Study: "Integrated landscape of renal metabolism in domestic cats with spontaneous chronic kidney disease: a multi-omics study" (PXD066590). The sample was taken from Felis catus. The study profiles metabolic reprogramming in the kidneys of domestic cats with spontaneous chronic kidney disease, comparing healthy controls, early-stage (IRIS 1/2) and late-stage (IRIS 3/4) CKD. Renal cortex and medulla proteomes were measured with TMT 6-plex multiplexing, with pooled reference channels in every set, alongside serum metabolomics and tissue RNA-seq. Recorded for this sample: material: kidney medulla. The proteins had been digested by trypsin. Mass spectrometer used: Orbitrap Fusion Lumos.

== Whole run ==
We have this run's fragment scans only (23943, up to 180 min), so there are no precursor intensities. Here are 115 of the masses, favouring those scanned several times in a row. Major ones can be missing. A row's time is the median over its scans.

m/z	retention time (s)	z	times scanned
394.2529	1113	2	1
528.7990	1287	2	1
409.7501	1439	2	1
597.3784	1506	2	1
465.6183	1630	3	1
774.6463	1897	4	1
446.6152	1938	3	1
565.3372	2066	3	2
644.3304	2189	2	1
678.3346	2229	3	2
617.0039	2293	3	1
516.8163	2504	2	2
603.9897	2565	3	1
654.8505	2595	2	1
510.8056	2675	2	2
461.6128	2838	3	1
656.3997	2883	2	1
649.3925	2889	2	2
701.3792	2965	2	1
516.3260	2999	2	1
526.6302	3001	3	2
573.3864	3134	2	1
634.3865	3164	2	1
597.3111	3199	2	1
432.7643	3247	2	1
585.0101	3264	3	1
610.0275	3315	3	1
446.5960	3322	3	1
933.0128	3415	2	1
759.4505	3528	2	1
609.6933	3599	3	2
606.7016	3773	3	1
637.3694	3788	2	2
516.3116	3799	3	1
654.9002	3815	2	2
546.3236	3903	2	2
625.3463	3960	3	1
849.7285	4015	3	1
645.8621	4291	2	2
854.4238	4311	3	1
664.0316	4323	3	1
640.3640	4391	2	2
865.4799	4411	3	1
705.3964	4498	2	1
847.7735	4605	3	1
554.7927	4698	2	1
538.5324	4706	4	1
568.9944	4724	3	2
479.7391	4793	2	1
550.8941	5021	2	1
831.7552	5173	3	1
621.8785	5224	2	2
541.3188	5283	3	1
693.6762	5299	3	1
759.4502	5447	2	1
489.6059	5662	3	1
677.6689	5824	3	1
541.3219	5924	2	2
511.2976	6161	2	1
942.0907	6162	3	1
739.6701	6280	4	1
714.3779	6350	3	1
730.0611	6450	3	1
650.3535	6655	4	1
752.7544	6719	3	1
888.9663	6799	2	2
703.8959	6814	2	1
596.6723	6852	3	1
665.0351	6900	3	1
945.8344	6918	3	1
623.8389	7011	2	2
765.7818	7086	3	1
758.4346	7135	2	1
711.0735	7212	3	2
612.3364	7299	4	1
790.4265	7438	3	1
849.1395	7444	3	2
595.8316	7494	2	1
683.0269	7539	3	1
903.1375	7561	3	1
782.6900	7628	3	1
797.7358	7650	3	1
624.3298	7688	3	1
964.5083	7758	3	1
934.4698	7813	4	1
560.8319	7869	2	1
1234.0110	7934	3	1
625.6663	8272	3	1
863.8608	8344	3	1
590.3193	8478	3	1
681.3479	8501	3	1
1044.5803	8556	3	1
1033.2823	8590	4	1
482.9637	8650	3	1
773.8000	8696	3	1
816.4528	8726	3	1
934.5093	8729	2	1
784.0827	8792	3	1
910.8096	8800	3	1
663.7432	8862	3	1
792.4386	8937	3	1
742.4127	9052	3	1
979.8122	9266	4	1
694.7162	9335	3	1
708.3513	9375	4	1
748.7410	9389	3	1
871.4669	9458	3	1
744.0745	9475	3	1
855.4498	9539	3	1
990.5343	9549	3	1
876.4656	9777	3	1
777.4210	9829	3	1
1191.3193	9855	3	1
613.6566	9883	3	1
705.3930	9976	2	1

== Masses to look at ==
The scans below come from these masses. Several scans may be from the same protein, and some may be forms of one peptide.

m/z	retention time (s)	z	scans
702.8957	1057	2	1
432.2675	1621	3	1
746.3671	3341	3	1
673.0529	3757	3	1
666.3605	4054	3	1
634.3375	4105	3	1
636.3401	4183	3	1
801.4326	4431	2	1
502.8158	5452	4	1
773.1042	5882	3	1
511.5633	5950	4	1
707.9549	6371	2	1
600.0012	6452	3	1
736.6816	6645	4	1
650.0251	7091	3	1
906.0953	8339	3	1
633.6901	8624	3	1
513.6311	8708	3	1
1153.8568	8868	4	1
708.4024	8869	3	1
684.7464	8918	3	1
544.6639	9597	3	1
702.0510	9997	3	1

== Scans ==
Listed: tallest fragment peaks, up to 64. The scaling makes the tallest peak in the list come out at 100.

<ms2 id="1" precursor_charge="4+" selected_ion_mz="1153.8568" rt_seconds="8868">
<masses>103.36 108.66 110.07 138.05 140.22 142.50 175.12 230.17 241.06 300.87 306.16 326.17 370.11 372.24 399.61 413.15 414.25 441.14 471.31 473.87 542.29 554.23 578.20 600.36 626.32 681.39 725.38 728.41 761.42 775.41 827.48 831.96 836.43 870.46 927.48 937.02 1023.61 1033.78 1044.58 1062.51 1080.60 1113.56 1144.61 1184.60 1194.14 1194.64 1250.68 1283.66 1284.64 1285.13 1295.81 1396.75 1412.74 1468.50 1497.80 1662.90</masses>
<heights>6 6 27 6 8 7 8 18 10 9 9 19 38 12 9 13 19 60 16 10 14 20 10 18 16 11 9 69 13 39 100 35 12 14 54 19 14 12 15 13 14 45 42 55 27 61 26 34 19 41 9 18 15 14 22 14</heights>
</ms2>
Possible peptides:
* (+229.16)-AAVEQVPVEPYHIPLSQAEVIQEGSDVTLVAWGTQVHVMR, 0.99
Annotation: 827.48 [b6], 728.41 [b5], 1194.64 [b20^2 M+1], 1184.60 [y10], 927.48 [y8], 1113.56 [y9], 1144.61 [b19^2], 775.41 [b12^2], 831.96 [b13^2], 1283.66 [y11], 110.07 [immonium H], 1194.14 [b20^2], 1250.68 [b21^2], 1497.80 [y13], 937.02 [b15^2], 326.17 [int. PVE], 600.36 [b4], 230.17 [intact tag], 1396.75 [y12], 471.31 [b3], 626.32 [int. PLSQAE], 1044.58 [b17^2], 870.46 [y7], 542.29 [y4], 1023.61 [b8], 1662.90 [b13], 372.24 [b2], 306.16 [y2], 175.12 [y1]

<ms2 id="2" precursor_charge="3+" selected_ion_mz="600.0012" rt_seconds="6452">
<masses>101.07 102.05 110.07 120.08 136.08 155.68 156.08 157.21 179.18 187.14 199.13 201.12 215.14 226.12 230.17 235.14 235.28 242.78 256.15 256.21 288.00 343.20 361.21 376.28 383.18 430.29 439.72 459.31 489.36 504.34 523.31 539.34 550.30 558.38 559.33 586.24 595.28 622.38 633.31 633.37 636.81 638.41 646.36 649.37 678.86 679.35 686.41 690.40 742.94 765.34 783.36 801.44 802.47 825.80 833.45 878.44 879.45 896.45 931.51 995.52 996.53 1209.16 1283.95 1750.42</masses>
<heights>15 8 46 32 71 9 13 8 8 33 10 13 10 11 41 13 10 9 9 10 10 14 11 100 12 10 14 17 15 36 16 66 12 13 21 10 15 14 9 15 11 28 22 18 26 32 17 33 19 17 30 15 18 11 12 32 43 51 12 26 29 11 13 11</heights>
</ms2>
Possible peptides:
* (+229.16)-MSM(+15.99)STLVLGEGAK(+229.16), 0.95
Annotation: 376.28 [y1], 896.45 [b6], 230.17 [intact tag], 504.34 [y3], 690.40 [y5], 783.36 [b5], 996.53 [b7 M+1], 995.52 [b7], 765.34 [b5-H2O], 633.37 [y4], 595.28 [b3], 931.51 [b7-CH4SO], 361.21 [b1], 430.29 [y2-NH3], 102.05 [immonium E]

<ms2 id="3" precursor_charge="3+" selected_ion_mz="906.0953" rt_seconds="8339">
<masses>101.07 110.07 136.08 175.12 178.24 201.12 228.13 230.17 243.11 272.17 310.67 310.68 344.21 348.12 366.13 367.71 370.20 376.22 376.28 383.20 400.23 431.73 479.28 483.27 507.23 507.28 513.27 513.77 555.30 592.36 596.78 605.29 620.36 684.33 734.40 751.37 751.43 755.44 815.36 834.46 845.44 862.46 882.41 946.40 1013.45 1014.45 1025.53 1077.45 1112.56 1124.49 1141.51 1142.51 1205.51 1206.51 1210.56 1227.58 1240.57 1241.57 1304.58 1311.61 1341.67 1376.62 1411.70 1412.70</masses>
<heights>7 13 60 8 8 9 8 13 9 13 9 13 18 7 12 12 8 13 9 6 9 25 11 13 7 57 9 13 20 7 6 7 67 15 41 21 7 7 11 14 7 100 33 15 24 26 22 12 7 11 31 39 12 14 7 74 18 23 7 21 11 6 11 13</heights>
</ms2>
Possible peptides: no peptide assigned
Part of the spectrum fits: (+229.16)-NYINQYSDIAVQMMMHM(+15.99)QPR, 3+, precursor 905.76. Ions: 175.12 [y1], 272.17 [y2], 400.23 [y3], 507.28 [b2], 620.36 [b3], 684.33 [y5], 734.40 [b4], 815.36 [y6], 862.46 [b5], 946.40 [y7], 1025.53 [b6], 1077.45 [y8], 1112.56 [b7], 1205.51 [y9], 1227.58 [b8], 1304.58 [y10], 1411.70 [b10]

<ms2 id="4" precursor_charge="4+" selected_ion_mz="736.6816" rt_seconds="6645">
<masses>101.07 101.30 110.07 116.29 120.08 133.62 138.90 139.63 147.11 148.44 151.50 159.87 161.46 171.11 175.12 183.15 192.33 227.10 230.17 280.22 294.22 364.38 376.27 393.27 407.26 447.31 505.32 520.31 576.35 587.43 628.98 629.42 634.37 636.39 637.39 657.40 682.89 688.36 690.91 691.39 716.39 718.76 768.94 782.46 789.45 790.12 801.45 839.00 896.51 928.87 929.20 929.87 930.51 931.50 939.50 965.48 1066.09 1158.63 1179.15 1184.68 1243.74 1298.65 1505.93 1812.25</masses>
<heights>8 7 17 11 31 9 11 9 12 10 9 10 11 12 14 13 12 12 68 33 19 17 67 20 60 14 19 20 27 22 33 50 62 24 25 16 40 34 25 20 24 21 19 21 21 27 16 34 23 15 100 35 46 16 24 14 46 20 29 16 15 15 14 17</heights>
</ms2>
Possible peptides:
* (+229.16)-K(+229.16)PEPELDLSSIK(+229.16)EVDEAK(+229.16), 0.99
Annotation: 230.17 [intact tag], 376.27 [y1], 634.37 [b7^2], 407.26 [b3^2], 1066.09 [y15^2], 839.00 [y11^2], 1179.15 [y17^2], 790.12 [b15^3], 576.35 [y3], 690.91 [b8^2], 896.51 [y12^2], 587.43 [b1], 718.76 [b13^3], 782.46 [y10^2], 520.31 [b5^2], 294.22 [b1^2], 768.94 [b10-H2O^2], 1184.68 [b15^2], 447.31 [y2]

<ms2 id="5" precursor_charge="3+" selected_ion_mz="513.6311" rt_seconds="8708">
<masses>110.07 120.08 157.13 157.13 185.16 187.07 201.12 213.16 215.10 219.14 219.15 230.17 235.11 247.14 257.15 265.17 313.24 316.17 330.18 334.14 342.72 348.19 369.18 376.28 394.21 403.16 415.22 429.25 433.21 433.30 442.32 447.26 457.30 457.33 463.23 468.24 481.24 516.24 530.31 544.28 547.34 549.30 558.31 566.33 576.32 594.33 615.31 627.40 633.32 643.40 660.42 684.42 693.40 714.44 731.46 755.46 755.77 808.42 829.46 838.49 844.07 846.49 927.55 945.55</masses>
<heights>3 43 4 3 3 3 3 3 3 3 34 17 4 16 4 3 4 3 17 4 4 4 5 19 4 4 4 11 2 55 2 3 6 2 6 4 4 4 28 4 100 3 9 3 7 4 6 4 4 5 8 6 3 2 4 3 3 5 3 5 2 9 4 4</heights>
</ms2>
Possible peptides:
* FVFSLVDAINGK(+229.16), 0.99
Annotation: 547.34 [y3], 433.30 [y2], 120.08 [immonium F], 219.15 [a2], 530.31 [y3-NH3], 376.28 [y1], 330.18 [int. FSL-H2O], 230.17 [intact tag], 247.14 [b2], 846.49 [y6], 660.42 [y4], 576.32 [b5-H2O], 463.23 [b4-H2O], 808.42 [b7], 643.40 [y4-NH3], 731.46 [y5], 594.33 [b5], 927.55 [y7-H2O], 481.24 [b4], 348.19 [int. FSL], 235.11 [int. FS], 394.21 [b3], 415.22 [int. SLVD], 945.55 [y7], 447.26 [int. VFSL], 829.46 [y6-NH3], 566.33 [a5], 185.16 [int. LV-CO], 201.12 [int. SL], 215.10 [int. VD], 693.40 [b6], 187.07 [int. DA], 213.16 [int. LV], 714.44 [y5-NH3]

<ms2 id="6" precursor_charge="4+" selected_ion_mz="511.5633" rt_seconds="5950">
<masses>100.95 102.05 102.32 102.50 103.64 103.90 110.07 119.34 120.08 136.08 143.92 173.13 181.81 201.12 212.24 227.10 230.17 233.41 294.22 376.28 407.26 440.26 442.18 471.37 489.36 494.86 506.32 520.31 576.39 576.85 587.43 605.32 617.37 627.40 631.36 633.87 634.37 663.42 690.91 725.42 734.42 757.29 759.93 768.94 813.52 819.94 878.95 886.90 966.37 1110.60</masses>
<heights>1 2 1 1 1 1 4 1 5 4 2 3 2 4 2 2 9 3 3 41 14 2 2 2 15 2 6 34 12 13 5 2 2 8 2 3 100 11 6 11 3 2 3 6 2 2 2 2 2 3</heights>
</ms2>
Relative to scan 4, this peptide measures about 900.47 Da lighter. The peaks in common include that scan's b1, b1^2, b3^2, b5^2, b7^2, b8^2 and y1.
Possible peptides:
* (+229.16)-K(+229.16)PEPELDLSSIK(+229.16), 0.99
Annotation: 634.37 [b7^2], 376.28 [y1], 520.31 [b5^2], 489.36 [y2], 407.26 [b3^2], 576.85 [b6^2], 576.39 [y3], 663.42 [y4], 725.42 [b9-H2O^2], 230.17 [intact tag], 768.94 [b10-H2O^2], 690.91 [b8^2], 587.43 [b1], 201.12 [int. LS], 294.22 [b1^2], 173.13 [int. LS-CO], 734.42 [b9^2], 227.10 [int. PE], 813.52 [b3], 102.05 [immonium E]

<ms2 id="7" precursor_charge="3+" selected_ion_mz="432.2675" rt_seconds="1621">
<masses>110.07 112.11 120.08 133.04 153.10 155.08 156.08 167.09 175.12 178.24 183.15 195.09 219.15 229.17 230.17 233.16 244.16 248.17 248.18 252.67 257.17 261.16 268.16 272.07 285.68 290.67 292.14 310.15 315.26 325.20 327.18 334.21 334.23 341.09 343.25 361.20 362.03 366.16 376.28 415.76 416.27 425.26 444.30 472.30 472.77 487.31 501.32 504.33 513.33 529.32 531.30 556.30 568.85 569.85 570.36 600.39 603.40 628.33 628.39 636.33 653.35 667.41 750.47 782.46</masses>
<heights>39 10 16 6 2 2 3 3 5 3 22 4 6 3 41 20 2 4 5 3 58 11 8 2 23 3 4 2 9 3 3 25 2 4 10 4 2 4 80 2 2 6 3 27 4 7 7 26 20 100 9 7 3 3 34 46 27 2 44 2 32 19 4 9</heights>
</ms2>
Possible peptides:
* (+229.16)-LEGVPGHK(+229.16), 0.99
Annotation: 529.32 [b3], 376.28 [y1], 257.17 [y2^2], 600.39 [a4], 628.39 [b4], 230.17 [intact tag], 110.07 [immonium H], 570.36 [y3], 472.30 [b2], 334.21 [y4^2], 285.68 [y3^2], 513.33 [y2], 667.41 [y4], 343.25 [b1], 782.46 [b6], 315.26 [a1], 501.32 [a3], 195.09 [int. GH], 292.14 [int. PGH], 444.30 [a2], 167.09 [int. GH-CO], 155.08 [int. PG]

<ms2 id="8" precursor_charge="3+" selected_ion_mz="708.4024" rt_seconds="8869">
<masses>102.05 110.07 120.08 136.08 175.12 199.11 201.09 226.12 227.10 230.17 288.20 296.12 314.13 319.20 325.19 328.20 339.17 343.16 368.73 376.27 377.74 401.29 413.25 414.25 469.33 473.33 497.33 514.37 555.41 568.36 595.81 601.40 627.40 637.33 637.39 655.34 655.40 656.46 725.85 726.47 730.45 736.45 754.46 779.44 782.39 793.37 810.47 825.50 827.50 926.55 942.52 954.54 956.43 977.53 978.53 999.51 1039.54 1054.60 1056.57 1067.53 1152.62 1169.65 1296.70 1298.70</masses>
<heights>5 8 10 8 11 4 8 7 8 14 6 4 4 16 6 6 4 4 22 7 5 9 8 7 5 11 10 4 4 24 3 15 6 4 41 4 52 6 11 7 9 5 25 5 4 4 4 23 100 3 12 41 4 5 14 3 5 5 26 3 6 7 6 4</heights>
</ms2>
Possible peptides:
* (+229.16)-GPIASVAELNDPESILLR, 0.99
Annotation: 827.50 [y7], 655.40 [b5], 637.39 [b5-H2O], 954.54 [b8], 1056.57 [y9], 754.46 [b6], 568.36 [b4], 825.50 [b7], 601.40 [y5], 230.17 [intact tag], 942.52 [y8], 175.12 [y1], 497.33 [b3], 401.29 [y3], 730.45 [y6], 201.09 [int. AE], 227.10 [int. PE], 414.25 [y7^2], 1169.65 [y10], 726.47 [a6], 1152.62 [y10-NH3], 1296.70 [b11], 288.20 [y2], 627.40 [a5], 1039.54 [y9-NH3], 469.33 [a3], 736.45 [b6-H2O], 102.05 [immonium E], 810.47 [y7-NH3], 314.13 [int. PES], 199.11 [int. PE-CO], 296.12 [int. PES-H2O], 1298.70 [y11], 514.37 [y4], 343.16 [int. LND], 926.55 [a8]

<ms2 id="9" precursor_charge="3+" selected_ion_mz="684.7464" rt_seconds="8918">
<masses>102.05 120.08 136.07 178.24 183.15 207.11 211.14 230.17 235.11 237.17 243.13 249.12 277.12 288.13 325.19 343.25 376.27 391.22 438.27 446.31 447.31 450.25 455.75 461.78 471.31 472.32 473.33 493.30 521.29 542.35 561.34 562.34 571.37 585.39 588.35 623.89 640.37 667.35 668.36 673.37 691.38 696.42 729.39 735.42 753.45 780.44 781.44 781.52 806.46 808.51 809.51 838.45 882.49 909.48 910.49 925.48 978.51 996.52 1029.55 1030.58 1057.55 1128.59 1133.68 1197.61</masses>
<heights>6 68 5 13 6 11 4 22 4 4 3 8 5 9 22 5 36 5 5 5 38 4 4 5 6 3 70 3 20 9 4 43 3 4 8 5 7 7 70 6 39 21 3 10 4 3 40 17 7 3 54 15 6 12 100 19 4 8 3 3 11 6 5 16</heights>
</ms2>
Possible peptides:
* (+229.16)-LQAPGIPLNLAFDPK(+229.16), 0.99
Annotation: 473.33 [y2], 120.08 [immonium F], 809.51 [b6], 376.27 [y1], 325.19 [int. PLN], 230.17 [intact tag], 696.42 [b5], 781.52 [a6], 735.42 [y4], 542.35 [b3], 588.35 [y3], 806.46 [y5], 471.31 [b2], 343.25 [b1], 438.27 [int. IPLN], 1133.68 [b9], 237.17 [y2^2]
Probable co-eluting peptide: (+229.16)-GYAFIEFASFEDAK(+229.16), 3+, precursor 685.03. Ions: 447.31 [y2], 450.25 [b2], 521.29 [b3], 562.34 [y3], 668.36 [b4], 691.38 [y4], 781.44 [b5], 838.45 [y5], 910.49 [b6], 925.48 [y6], 996.52 [y7], 1057.55 [b7], 1128.59 [b8]

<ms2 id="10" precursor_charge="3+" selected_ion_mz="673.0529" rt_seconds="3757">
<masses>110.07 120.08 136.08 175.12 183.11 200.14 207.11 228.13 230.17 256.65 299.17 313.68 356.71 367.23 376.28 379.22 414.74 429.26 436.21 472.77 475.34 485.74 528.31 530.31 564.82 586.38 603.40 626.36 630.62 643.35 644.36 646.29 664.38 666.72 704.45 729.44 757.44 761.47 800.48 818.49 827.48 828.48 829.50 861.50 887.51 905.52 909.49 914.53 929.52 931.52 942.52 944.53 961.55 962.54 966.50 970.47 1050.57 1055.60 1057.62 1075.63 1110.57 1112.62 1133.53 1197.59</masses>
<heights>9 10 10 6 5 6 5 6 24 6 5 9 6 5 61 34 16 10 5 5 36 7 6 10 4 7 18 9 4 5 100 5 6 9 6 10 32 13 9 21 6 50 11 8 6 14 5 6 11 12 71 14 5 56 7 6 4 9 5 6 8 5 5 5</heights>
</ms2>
Possible peptides:
* (+229.16)-AGATNLANIGSGGTQVK(+229.16), 0.99
Annotation: 644.36 [b5], 942.52 [b8], 376.28 [y1], 962.54 [y8], 828.48 [b7], 475.34 [y2], 757.44 [b6], 230.17 [intact tag], 818.49 [y6], 603.40 [y3], 944.53 [y8-H2O], 905.52 [y7], 761.47 [y5], 530.31 [b4], 429.26 [b3], 729.44 [a6], 1055.60 [b9], 800.48 [y6-H2O], 586.38 [y3-NH3], 228.13 [int. NL], 887.51 [y7-H2O], 704.45 [y4], 1075.63 [y9], 200.14 [int. NL-CO], 914.53 [a8], 1057.62 [y9-H2O], 299.17 [int. NLA], 1112.62 [b10], 472.77 [y8-H2O^2]

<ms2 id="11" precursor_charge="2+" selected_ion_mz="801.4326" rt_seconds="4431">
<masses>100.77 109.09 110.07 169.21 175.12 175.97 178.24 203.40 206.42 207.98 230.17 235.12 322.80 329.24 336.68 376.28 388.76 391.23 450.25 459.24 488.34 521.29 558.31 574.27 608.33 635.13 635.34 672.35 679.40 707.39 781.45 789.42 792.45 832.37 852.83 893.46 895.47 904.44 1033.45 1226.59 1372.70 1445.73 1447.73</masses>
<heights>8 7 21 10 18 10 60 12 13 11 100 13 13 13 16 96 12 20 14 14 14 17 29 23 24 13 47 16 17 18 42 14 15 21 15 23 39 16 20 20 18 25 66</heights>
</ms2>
Possible peptides:
* (+229.16)-YGASVGEFADK(+229.16), 0.99
Annotation: 230.17 [intact tag], 376.28 [y1], 895.47 [y6], 608.33 [b4], 893.46 [b7], 1226.59 [b10], 707.39 [b5], 679.40 [a5], 521.29 [b3], 450.25 [b2]

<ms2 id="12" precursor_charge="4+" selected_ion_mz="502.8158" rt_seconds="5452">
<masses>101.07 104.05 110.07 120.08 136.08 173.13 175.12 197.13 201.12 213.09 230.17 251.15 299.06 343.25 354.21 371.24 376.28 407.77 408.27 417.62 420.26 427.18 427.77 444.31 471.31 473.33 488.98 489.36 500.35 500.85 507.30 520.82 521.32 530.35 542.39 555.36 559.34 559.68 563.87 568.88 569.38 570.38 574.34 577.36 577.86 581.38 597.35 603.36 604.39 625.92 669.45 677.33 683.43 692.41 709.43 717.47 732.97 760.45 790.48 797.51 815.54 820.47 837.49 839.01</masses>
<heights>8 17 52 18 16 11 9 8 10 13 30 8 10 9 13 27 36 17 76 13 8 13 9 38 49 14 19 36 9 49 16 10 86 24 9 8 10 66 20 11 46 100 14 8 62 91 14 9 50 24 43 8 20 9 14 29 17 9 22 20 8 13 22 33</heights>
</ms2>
Possible peptides:
* (+229.16)-K(+229.16)LDPELHLDIK(+229.16), 0.99
Annotation: 521.32 [b5^2], 408.27 [b3^2], 577.86 [b6^2], 110.07 [immonium H], 604.39 [y3], 376.28 [y1], 489.36 [y2], 230.17 [intact tag], 717.47 [y4], 507.30 [b9^3], 597.35 [y8^2], 427.77 [y5^2], 760.45 [b9^2], 815.54 [b3]

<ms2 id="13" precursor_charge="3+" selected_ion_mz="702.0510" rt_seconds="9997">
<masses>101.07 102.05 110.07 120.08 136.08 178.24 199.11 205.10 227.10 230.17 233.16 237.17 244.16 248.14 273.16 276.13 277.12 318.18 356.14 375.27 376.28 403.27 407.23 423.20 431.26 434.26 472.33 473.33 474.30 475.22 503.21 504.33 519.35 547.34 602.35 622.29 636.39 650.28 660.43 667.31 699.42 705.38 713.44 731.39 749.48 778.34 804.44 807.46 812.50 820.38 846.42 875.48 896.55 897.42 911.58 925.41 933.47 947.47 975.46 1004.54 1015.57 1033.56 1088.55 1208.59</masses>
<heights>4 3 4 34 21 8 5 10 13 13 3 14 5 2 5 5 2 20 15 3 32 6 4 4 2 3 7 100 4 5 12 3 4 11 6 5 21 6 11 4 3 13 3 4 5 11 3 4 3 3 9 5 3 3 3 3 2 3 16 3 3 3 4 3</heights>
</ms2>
Possible peptides:
* FGLIPEEFFQFLYPK(+229.16), 0.99
Annotation: 473.33 [y2], 120.08 [immonium F], 376.28 [y1], 636.39 [y3], 136.08 [immonium Y], 318.18 [b3], 356.14 [int. PEE], 237.17 [y2^2], 227.10 [int. PE], 230.17 [intact tag], 503.21 [int. PEEF], 778.34 [int. PEEFFQ], 205.10 [b2], 403.27 [a4], 650.28 [int. PEEFF], 199.11 [int. PE-CO], 276.13 [int. FQ], 749.48 [y4], 423.20 [int. FFQ], 101.07 [immonium Q], 102.05 [immonium E], 896.55 [y5], 1208.59 [b10], 277.12 [int. EF], 248.14 [int. FQ-CO], 431.26 [b4], 933.47 [b8]

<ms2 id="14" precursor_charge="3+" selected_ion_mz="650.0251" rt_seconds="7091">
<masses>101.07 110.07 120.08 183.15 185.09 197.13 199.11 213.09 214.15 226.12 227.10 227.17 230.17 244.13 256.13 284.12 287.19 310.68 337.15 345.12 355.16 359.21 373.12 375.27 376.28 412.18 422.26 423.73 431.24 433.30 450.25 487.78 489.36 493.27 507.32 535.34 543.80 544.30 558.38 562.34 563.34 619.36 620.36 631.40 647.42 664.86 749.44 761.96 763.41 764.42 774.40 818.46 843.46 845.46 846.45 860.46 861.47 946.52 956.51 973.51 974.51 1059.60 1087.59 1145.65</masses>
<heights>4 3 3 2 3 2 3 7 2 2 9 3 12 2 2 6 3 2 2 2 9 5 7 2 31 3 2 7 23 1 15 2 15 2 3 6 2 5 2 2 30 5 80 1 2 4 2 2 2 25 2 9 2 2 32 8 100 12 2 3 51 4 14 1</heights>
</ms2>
Possible peptides:
* (+229.16)-GYLGPEQLPDC(+57.02)LK(+229.16), 0.99
Annotation: 861.47 [y5], 620.36 [b4], 974.51 [b7], 846.45 [b6], 376.28 [y1], 563.34 [b3], 764.42 [y4], 431.24 [y5^2], 450.25 [b2], 489.36 [y2], 1087.59 [b8], 946.52 [a7], 230.17 [intact tag], 227.10 [int. PE], 355.16 [int. PEQ], 818.46 [a6], 213.09 [int. PD], 373.12 [int. PDC(+57.02)], 284.12 [int. GPE], 535.34 [a3], 101.07 [immonium Q], 1059.60 [a8], 664.86 [y9^2], 412.18 [int. GPEQ], 199.11 [int. PE-CO], 185.09 [int. PD-CO], 287.19 [b1], 337.15 [int. PEQ-H2O], 422.26 [a2], 843.46 [y5-H2O], 956.51 [b7-H2O], 487.78 [y6^2]

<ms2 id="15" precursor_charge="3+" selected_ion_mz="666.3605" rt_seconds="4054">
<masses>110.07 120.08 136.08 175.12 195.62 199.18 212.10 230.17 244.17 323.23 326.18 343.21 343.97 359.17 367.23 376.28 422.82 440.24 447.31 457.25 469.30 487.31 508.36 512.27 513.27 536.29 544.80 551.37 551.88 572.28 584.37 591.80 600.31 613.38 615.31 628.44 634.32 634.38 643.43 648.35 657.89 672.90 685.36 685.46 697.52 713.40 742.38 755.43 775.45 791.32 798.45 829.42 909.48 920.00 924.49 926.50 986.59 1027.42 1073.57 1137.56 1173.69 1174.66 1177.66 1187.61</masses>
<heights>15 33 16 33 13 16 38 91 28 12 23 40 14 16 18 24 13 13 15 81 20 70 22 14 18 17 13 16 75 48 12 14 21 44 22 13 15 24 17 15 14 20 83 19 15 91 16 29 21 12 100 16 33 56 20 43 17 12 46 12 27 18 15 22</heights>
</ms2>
Possible peptides:
* K(+229.16)EPEPNFQLLDNPAR, 0.98
Annotation: 798.45 [y7], 230.17 [intact tag], 713.40 [b4], 685.36 [y6], 457.25 [y4], 487.31 [b2], 572.28 [y5], 1073.57 [y9], 926.50 [y8], 343.21 [y3], 212.10 [int. PN], 909.48 [y8-NH3], 175.12 [y1], 120.08 [immonium F], 326.18 [y3-NH3], 1187.61 [y10], 600.31 [b8^2], 469.30 [b2-H2O], 924.49 [b6], 536.29 [b7^2], 359.17 [int. PNF], 634.32 [y11-NH3^2], 648.35 [b9-NH3^2], 591.80 [b8-NH3^2], 584.37 [b3]

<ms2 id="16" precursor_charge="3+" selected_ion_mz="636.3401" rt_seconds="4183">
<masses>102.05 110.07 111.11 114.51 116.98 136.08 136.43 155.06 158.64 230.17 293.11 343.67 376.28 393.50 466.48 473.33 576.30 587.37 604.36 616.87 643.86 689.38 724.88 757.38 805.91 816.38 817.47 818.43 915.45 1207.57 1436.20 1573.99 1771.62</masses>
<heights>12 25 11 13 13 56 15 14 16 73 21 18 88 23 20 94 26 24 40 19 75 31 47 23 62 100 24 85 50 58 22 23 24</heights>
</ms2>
Possible peptides:
* DRTQSLDVYELNPK(+229.16), 0.99
Annotation: 816.38 [b7], 473.33 [y2], 376.28 [y1], 230.17 [intact tag], 1207.57 [b10], 136.08 [immonium Y], 915.45 [b8], 587.37 [y3], 293.11 [int. YE], 102.05 [immonium E]

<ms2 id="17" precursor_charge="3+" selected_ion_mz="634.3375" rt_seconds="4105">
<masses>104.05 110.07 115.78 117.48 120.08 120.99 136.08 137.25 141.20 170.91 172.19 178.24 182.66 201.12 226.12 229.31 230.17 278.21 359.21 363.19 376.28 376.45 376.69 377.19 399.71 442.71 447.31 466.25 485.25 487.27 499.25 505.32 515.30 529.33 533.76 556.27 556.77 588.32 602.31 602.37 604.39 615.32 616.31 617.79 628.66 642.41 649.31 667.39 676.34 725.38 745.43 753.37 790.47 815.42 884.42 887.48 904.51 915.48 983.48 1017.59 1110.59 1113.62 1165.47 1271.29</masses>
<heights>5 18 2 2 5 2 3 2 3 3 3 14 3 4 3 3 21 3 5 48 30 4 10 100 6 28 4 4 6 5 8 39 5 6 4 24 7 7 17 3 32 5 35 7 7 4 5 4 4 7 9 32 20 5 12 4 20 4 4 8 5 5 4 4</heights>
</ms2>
Possible peptides:
* (+229.16)-EQEHMINWVEK(+229.16), 0.99
Annotation: 377.19 [b4^2], 505.32 [y2], 616.31 [b3], 753.37 [b4], 604.39 [y3], 376.28 [y1], 442.71 [b5^2], 556.27 [b7^2], 230.17 [intact tag], 904.51 [y5], 790.47 [y4], 110.07 [immonium H], 884.42 [b5], 1017.59 [y6], 499.25 [b6^2], 628.66 [precursor-NH3^3], 725.38 [a4], 588.32 [a3], 359.21 [b1], 649.31 [b8^2], 104.05 [immonium M], 487.27 [b2], 887.48 [y5-NH3]

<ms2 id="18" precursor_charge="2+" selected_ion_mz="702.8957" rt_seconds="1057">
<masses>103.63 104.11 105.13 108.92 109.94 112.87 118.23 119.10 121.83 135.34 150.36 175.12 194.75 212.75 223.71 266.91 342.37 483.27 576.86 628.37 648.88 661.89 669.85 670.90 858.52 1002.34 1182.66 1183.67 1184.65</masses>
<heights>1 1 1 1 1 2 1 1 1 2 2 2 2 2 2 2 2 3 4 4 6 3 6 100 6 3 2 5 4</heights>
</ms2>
Possible peptides: no confident match

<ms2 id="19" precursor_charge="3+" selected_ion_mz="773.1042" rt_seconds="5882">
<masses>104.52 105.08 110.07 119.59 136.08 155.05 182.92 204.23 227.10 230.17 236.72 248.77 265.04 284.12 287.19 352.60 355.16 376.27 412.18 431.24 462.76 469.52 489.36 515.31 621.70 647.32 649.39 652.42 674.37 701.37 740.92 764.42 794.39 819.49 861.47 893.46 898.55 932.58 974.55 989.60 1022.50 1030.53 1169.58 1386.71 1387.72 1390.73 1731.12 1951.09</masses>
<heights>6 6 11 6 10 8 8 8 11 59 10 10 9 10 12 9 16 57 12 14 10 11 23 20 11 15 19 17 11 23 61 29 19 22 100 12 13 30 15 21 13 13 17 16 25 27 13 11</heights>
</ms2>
Compared with scan 14, this peptide measures about 369.24 Da heavier. Shared peaks include that scan's y1, y2, y4, y5 and y5^2. Moved by the same mass: scan 14's b2 to 819.49 (b6 here), b3 to 932.58 (b7 here), b4 to 989.60 (b8 here).
Possible peptides:
* AAVK(+229.16)GYLGPEQLPDC(+57.02)LK(+229.16), 0.99
Annotation: 861.47 [y5], 230.17 [intact tag], 376.27 [y1], 932.58 [b7], 764.42 [y4], 489.36 [y2], 819.49 [b6], 989.60 [b8], 649.39 [y3], 355.16 [int. PEQ], 974.55 [y6], 431.24 [y5^2], 412.18 [int. GPEQ], 284.12 [int. GPE], 136.08 [immonium Y]

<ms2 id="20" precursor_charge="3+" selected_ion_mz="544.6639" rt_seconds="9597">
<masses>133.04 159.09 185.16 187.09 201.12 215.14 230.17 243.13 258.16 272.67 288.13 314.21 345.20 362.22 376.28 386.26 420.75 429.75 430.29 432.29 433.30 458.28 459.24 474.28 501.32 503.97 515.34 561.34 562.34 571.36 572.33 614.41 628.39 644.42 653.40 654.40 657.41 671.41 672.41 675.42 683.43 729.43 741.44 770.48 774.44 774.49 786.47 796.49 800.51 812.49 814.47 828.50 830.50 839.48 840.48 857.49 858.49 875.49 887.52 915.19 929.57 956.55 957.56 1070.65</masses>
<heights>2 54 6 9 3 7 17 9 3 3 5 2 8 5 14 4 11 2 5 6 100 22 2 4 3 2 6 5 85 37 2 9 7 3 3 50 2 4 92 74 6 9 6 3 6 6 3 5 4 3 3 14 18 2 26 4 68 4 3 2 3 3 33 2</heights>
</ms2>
Possible peptides:
* (+229.16)-DLLTWVLEGK(+229.16), 0.99
Annotation: 433.30 [y2], 672.41 [b4], 562.34 [y3], 675.42 [y4], 858.49 [b5], 159.09 [immonium W], 654.40 [b4-H2O], 571.36 [b3], 957.56 [b6], 840.48 [b5-H2O], 458.28 [b2], 830.50 [a5], 230.17 [intact tag], 376.28 [y1], 243.13 [int. LE], 345.20 [b1], 215.14 [int. LT], 774.49 [y5], 430.29 [a2], 288.13 [int. TW], 644.42 [a4], 272.67 [y3-H2O^2], 929.57 [a6], 657.41 [y4-H2O], 1070.65 [b7]

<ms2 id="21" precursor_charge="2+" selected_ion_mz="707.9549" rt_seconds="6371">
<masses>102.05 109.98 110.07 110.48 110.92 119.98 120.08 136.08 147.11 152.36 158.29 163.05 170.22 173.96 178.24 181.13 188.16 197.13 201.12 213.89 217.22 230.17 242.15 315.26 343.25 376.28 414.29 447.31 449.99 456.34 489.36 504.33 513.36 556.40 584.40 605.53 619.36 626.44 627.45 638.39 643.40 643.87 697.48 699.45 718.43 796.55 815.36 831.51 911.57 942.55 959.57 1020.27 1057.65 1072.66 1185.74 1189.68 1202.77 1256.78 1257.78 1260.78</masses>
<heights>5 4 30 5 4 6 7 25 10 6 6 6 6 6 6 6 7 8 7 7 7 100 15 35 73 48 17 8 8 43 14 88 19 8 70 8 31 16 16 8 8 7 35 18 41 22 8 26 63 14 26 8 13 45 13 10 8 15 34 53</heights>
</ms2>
Possible peptides:
* (+229.16)-IIQIVDQK(+229.16), 0.99
Annotation: 230.17 [intact tag], 504.33 [y2], 343.25 [b1], 584.40 [b3], 911.57 [b6], 376.28 [y1], 1072.66 [y7], 456.34 [b2], 718.43 [y4], 315.26 [a1], 697.48 [b4], 619.36 [y3], 831.51 [y5], 959.57 [y6], 796.55 [b5], 699.45 [precursor-NH3^2], 242.15 [int. IQ], 942.55 [y6-NH3], 556.40 [a3]

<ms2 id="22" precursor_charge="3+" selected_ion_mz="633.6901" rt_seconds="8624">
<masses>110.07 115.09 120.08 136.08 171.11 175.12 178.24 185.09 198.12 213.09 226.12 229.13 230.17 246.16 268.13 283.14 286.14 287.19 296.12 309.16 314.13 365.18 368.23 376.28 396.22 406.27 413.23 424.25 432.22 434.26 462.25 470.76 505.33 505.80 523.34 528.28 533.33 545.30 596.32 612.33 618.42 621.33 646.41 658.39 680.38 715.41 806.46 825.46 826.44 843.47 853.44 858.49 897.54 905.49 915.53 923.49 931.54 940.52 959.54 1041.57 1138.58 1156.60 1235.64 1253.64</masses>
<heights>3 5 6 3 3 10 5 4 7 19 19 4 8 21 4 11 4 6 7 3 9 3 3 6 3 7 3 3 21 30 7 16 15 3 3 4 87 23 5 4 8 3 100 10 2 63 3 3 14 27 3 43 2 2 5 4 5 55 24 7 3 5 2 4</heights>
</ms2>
Possible peptides:
* (+229.16)-GFVLPDTPQGLLGEAR, 0.99
Annotation: 646.41 [b4], 533.33 [b3], 715.41 [y7], 940.52 [y9], 858.49 [b6], 434.26 [b2], 843.47 [y8], 959.54 [b7], 545.30 [y5], 432.22 [y4], 246.16 [y2], 213.09 [int. PD], 226.12 [int. PQ], 470.76 [y9^2], 505.33 [a3], 826.44 [y8-NH3], 283.14 [int. PQG], 175.12 [y1], 658.39 [y6], 314.13 [int. PDT], 618.42 [a4], 230.17 [intact tag], 462.25 [y9-NH3^2], 296.12 [int. PDT-H2O], 406.27 [a2], 1041.57 [y10], 198.12 [int. PQ-CO], 120.08 [immonium F], 287.19 [b1], 1156.60 [y11], 931.54 [a7], 1253.64 [y12], 185.09 [int. PD-CO], 528.28 [y5-NH3], 229.13 [y2-NH3], 923.49 [y9-NH3], 171.11 [int. GL], 413.23 [y8-H2O^2], 396.22 [int. PQGL], 825.46 [y8-H2O], 1138.58 [y11-H2O], 1235.64 [y12-H2O]

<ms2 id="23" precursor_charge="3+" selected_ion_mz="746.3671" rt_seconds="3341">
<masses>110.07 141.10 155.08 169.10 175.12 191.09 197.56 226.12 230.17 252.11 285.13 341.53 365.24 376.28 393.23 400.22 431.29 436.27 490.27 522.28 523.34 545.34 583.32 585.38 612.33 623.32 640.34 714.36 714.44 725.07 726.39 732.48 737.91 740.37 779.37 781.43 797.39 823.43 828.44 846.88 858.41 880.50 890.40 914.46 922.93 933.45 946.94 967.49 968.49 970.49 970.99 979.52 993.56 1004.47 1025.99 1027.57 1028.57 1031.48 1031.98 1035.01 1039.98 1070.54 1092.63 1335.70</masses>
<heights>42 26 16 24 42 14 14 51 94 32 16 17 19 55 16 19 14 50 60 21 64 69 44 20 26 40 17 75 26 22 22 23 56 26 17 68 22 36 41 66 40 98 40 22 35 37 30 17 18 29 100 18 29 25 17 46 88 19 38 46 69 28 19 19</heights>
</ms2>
Possible peptides:
* (+229.16)-YETSSTSASDRYDSLLGR, 0.99
Annotation: 230.17 [intact tag], 545.34 [y5], 846.88 [b13^2], 490.27 [y8^2], 175.12 [y1], 890.40 [b14^2], 858.41 [y16^2], 1031.98 [b17^2], 823.43 [y7], 922.93 [y17^2], 946.94 [b15^2], 740.37 [precursor-H2O^3], 797.39 [b5], 522.28 [b2], 365.24 [a1], 779.37 [b5-H2O], 393.23 [b1]

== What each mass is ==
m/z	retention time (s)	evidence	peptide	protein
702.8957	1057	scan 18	unlabelled	-
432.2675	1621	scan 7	(+229.16)-LEGVPGHK(+229.16)	ENG
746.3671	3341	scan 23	(+229.16)-YETSSTSASDRYDSLLGR	PPP1R12A
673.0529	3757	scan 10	(+229.16)-AGATNLANIGSGGTQVK(+229.16)	RPA1
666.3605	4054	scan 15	K(+229.16)EPEPNFQLLDNPAR	PSMD1
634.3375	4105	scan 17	(+229.16)-EQEHMINWVEK(+229.16)	ATP5PB
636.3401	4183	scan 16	DRTQSLDVYELNPK(+229.16)	ASAH1
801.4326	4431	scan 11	(+229.16)-YGASVGEFADK(+229.16)	ATP5PB
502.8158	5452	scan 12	(+229.16)-K(+229.16)LDPELHLDIK(+229.16)	ILF2
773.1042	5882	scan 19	AAVK(+229.16)GYLGPEQLPDC(+57.02)LK(+229.16)	MDH2
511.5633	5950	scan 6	(+229.16)-K(+229.16)PEPELDLSSIK(+229.16)	CAST
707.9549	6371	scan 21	(+229.16)-IIQIVDQK(+229.16)	ASAH1
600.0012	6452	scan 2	(+229.16)-MSM(+15.99)STLVLGEGAK(+229.16)	AMBP
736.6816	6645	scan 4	(+229.16)-K(+229.16)PEPELDLSSIK(+229.16)EVDEAK(+229.16)	CAST
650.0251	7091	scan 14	(+229.16)-GYLGPEQLPDC(+57.02)LK(+229.16)	MDH2
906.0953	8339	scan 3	unlabelled	-
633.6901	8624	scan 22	(+229.16)-GFVLPDTPQGLLGEAR	ENG
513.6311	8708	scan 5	FVFSLVDAINGK(+229.16)	MDH2
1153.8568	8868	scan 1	(+229.16)-AAVEQVPVEPYHIPLSQAEVIQEGSDVTLVAWGTQVHVMR	BCKDHB
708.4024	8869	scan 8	(+229.16)-GPIASVAELNDPESILLR	ENG
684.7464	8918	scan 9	(+229.16)-LQAPGIPLNLAFDPK(+229.16)	ENG
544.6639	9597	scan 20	(+229.16)-DLLTWVLEGK(+229.16)	PTGR1
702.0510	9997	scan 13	FGLIPEEFFQFLYPK(+229.16)	ATP5PB

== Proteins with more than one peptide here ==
- Scans 4 and 6: 2 peptides of Calpastatin (CAST, A0ABI7WUM1). These scans cover residues 387-404 of its 799 residues.
- Scans 5, 14 and 19: 3 peptides of Malate dehydrogenase, mitochondrial (MDH2, K0J107). These scans cover residues 75-91 and 258-269 of its 338 residues.
- Scans 7, 8, 9 and 22: 4 peptides of Endoglin (ENG, A0ABI8ALR9). These scans cover residues 333-347, 379-396, 434-441 and 514-529 of its 878 residues.
- Scans 11, 13 and 17: 3 peptides of ATP synthase subunit b (ATP5PB, A0ABI7Z181). These scans cover residues 86-100, 146-156 and 241-251 of its 286 residues.
- Scans 16 and 21: 2 peptides of Acid ceramidase (ASAH1, A0ABI7WUS1). These scans cover residues 127-134 and 331-344 of its 429 residues.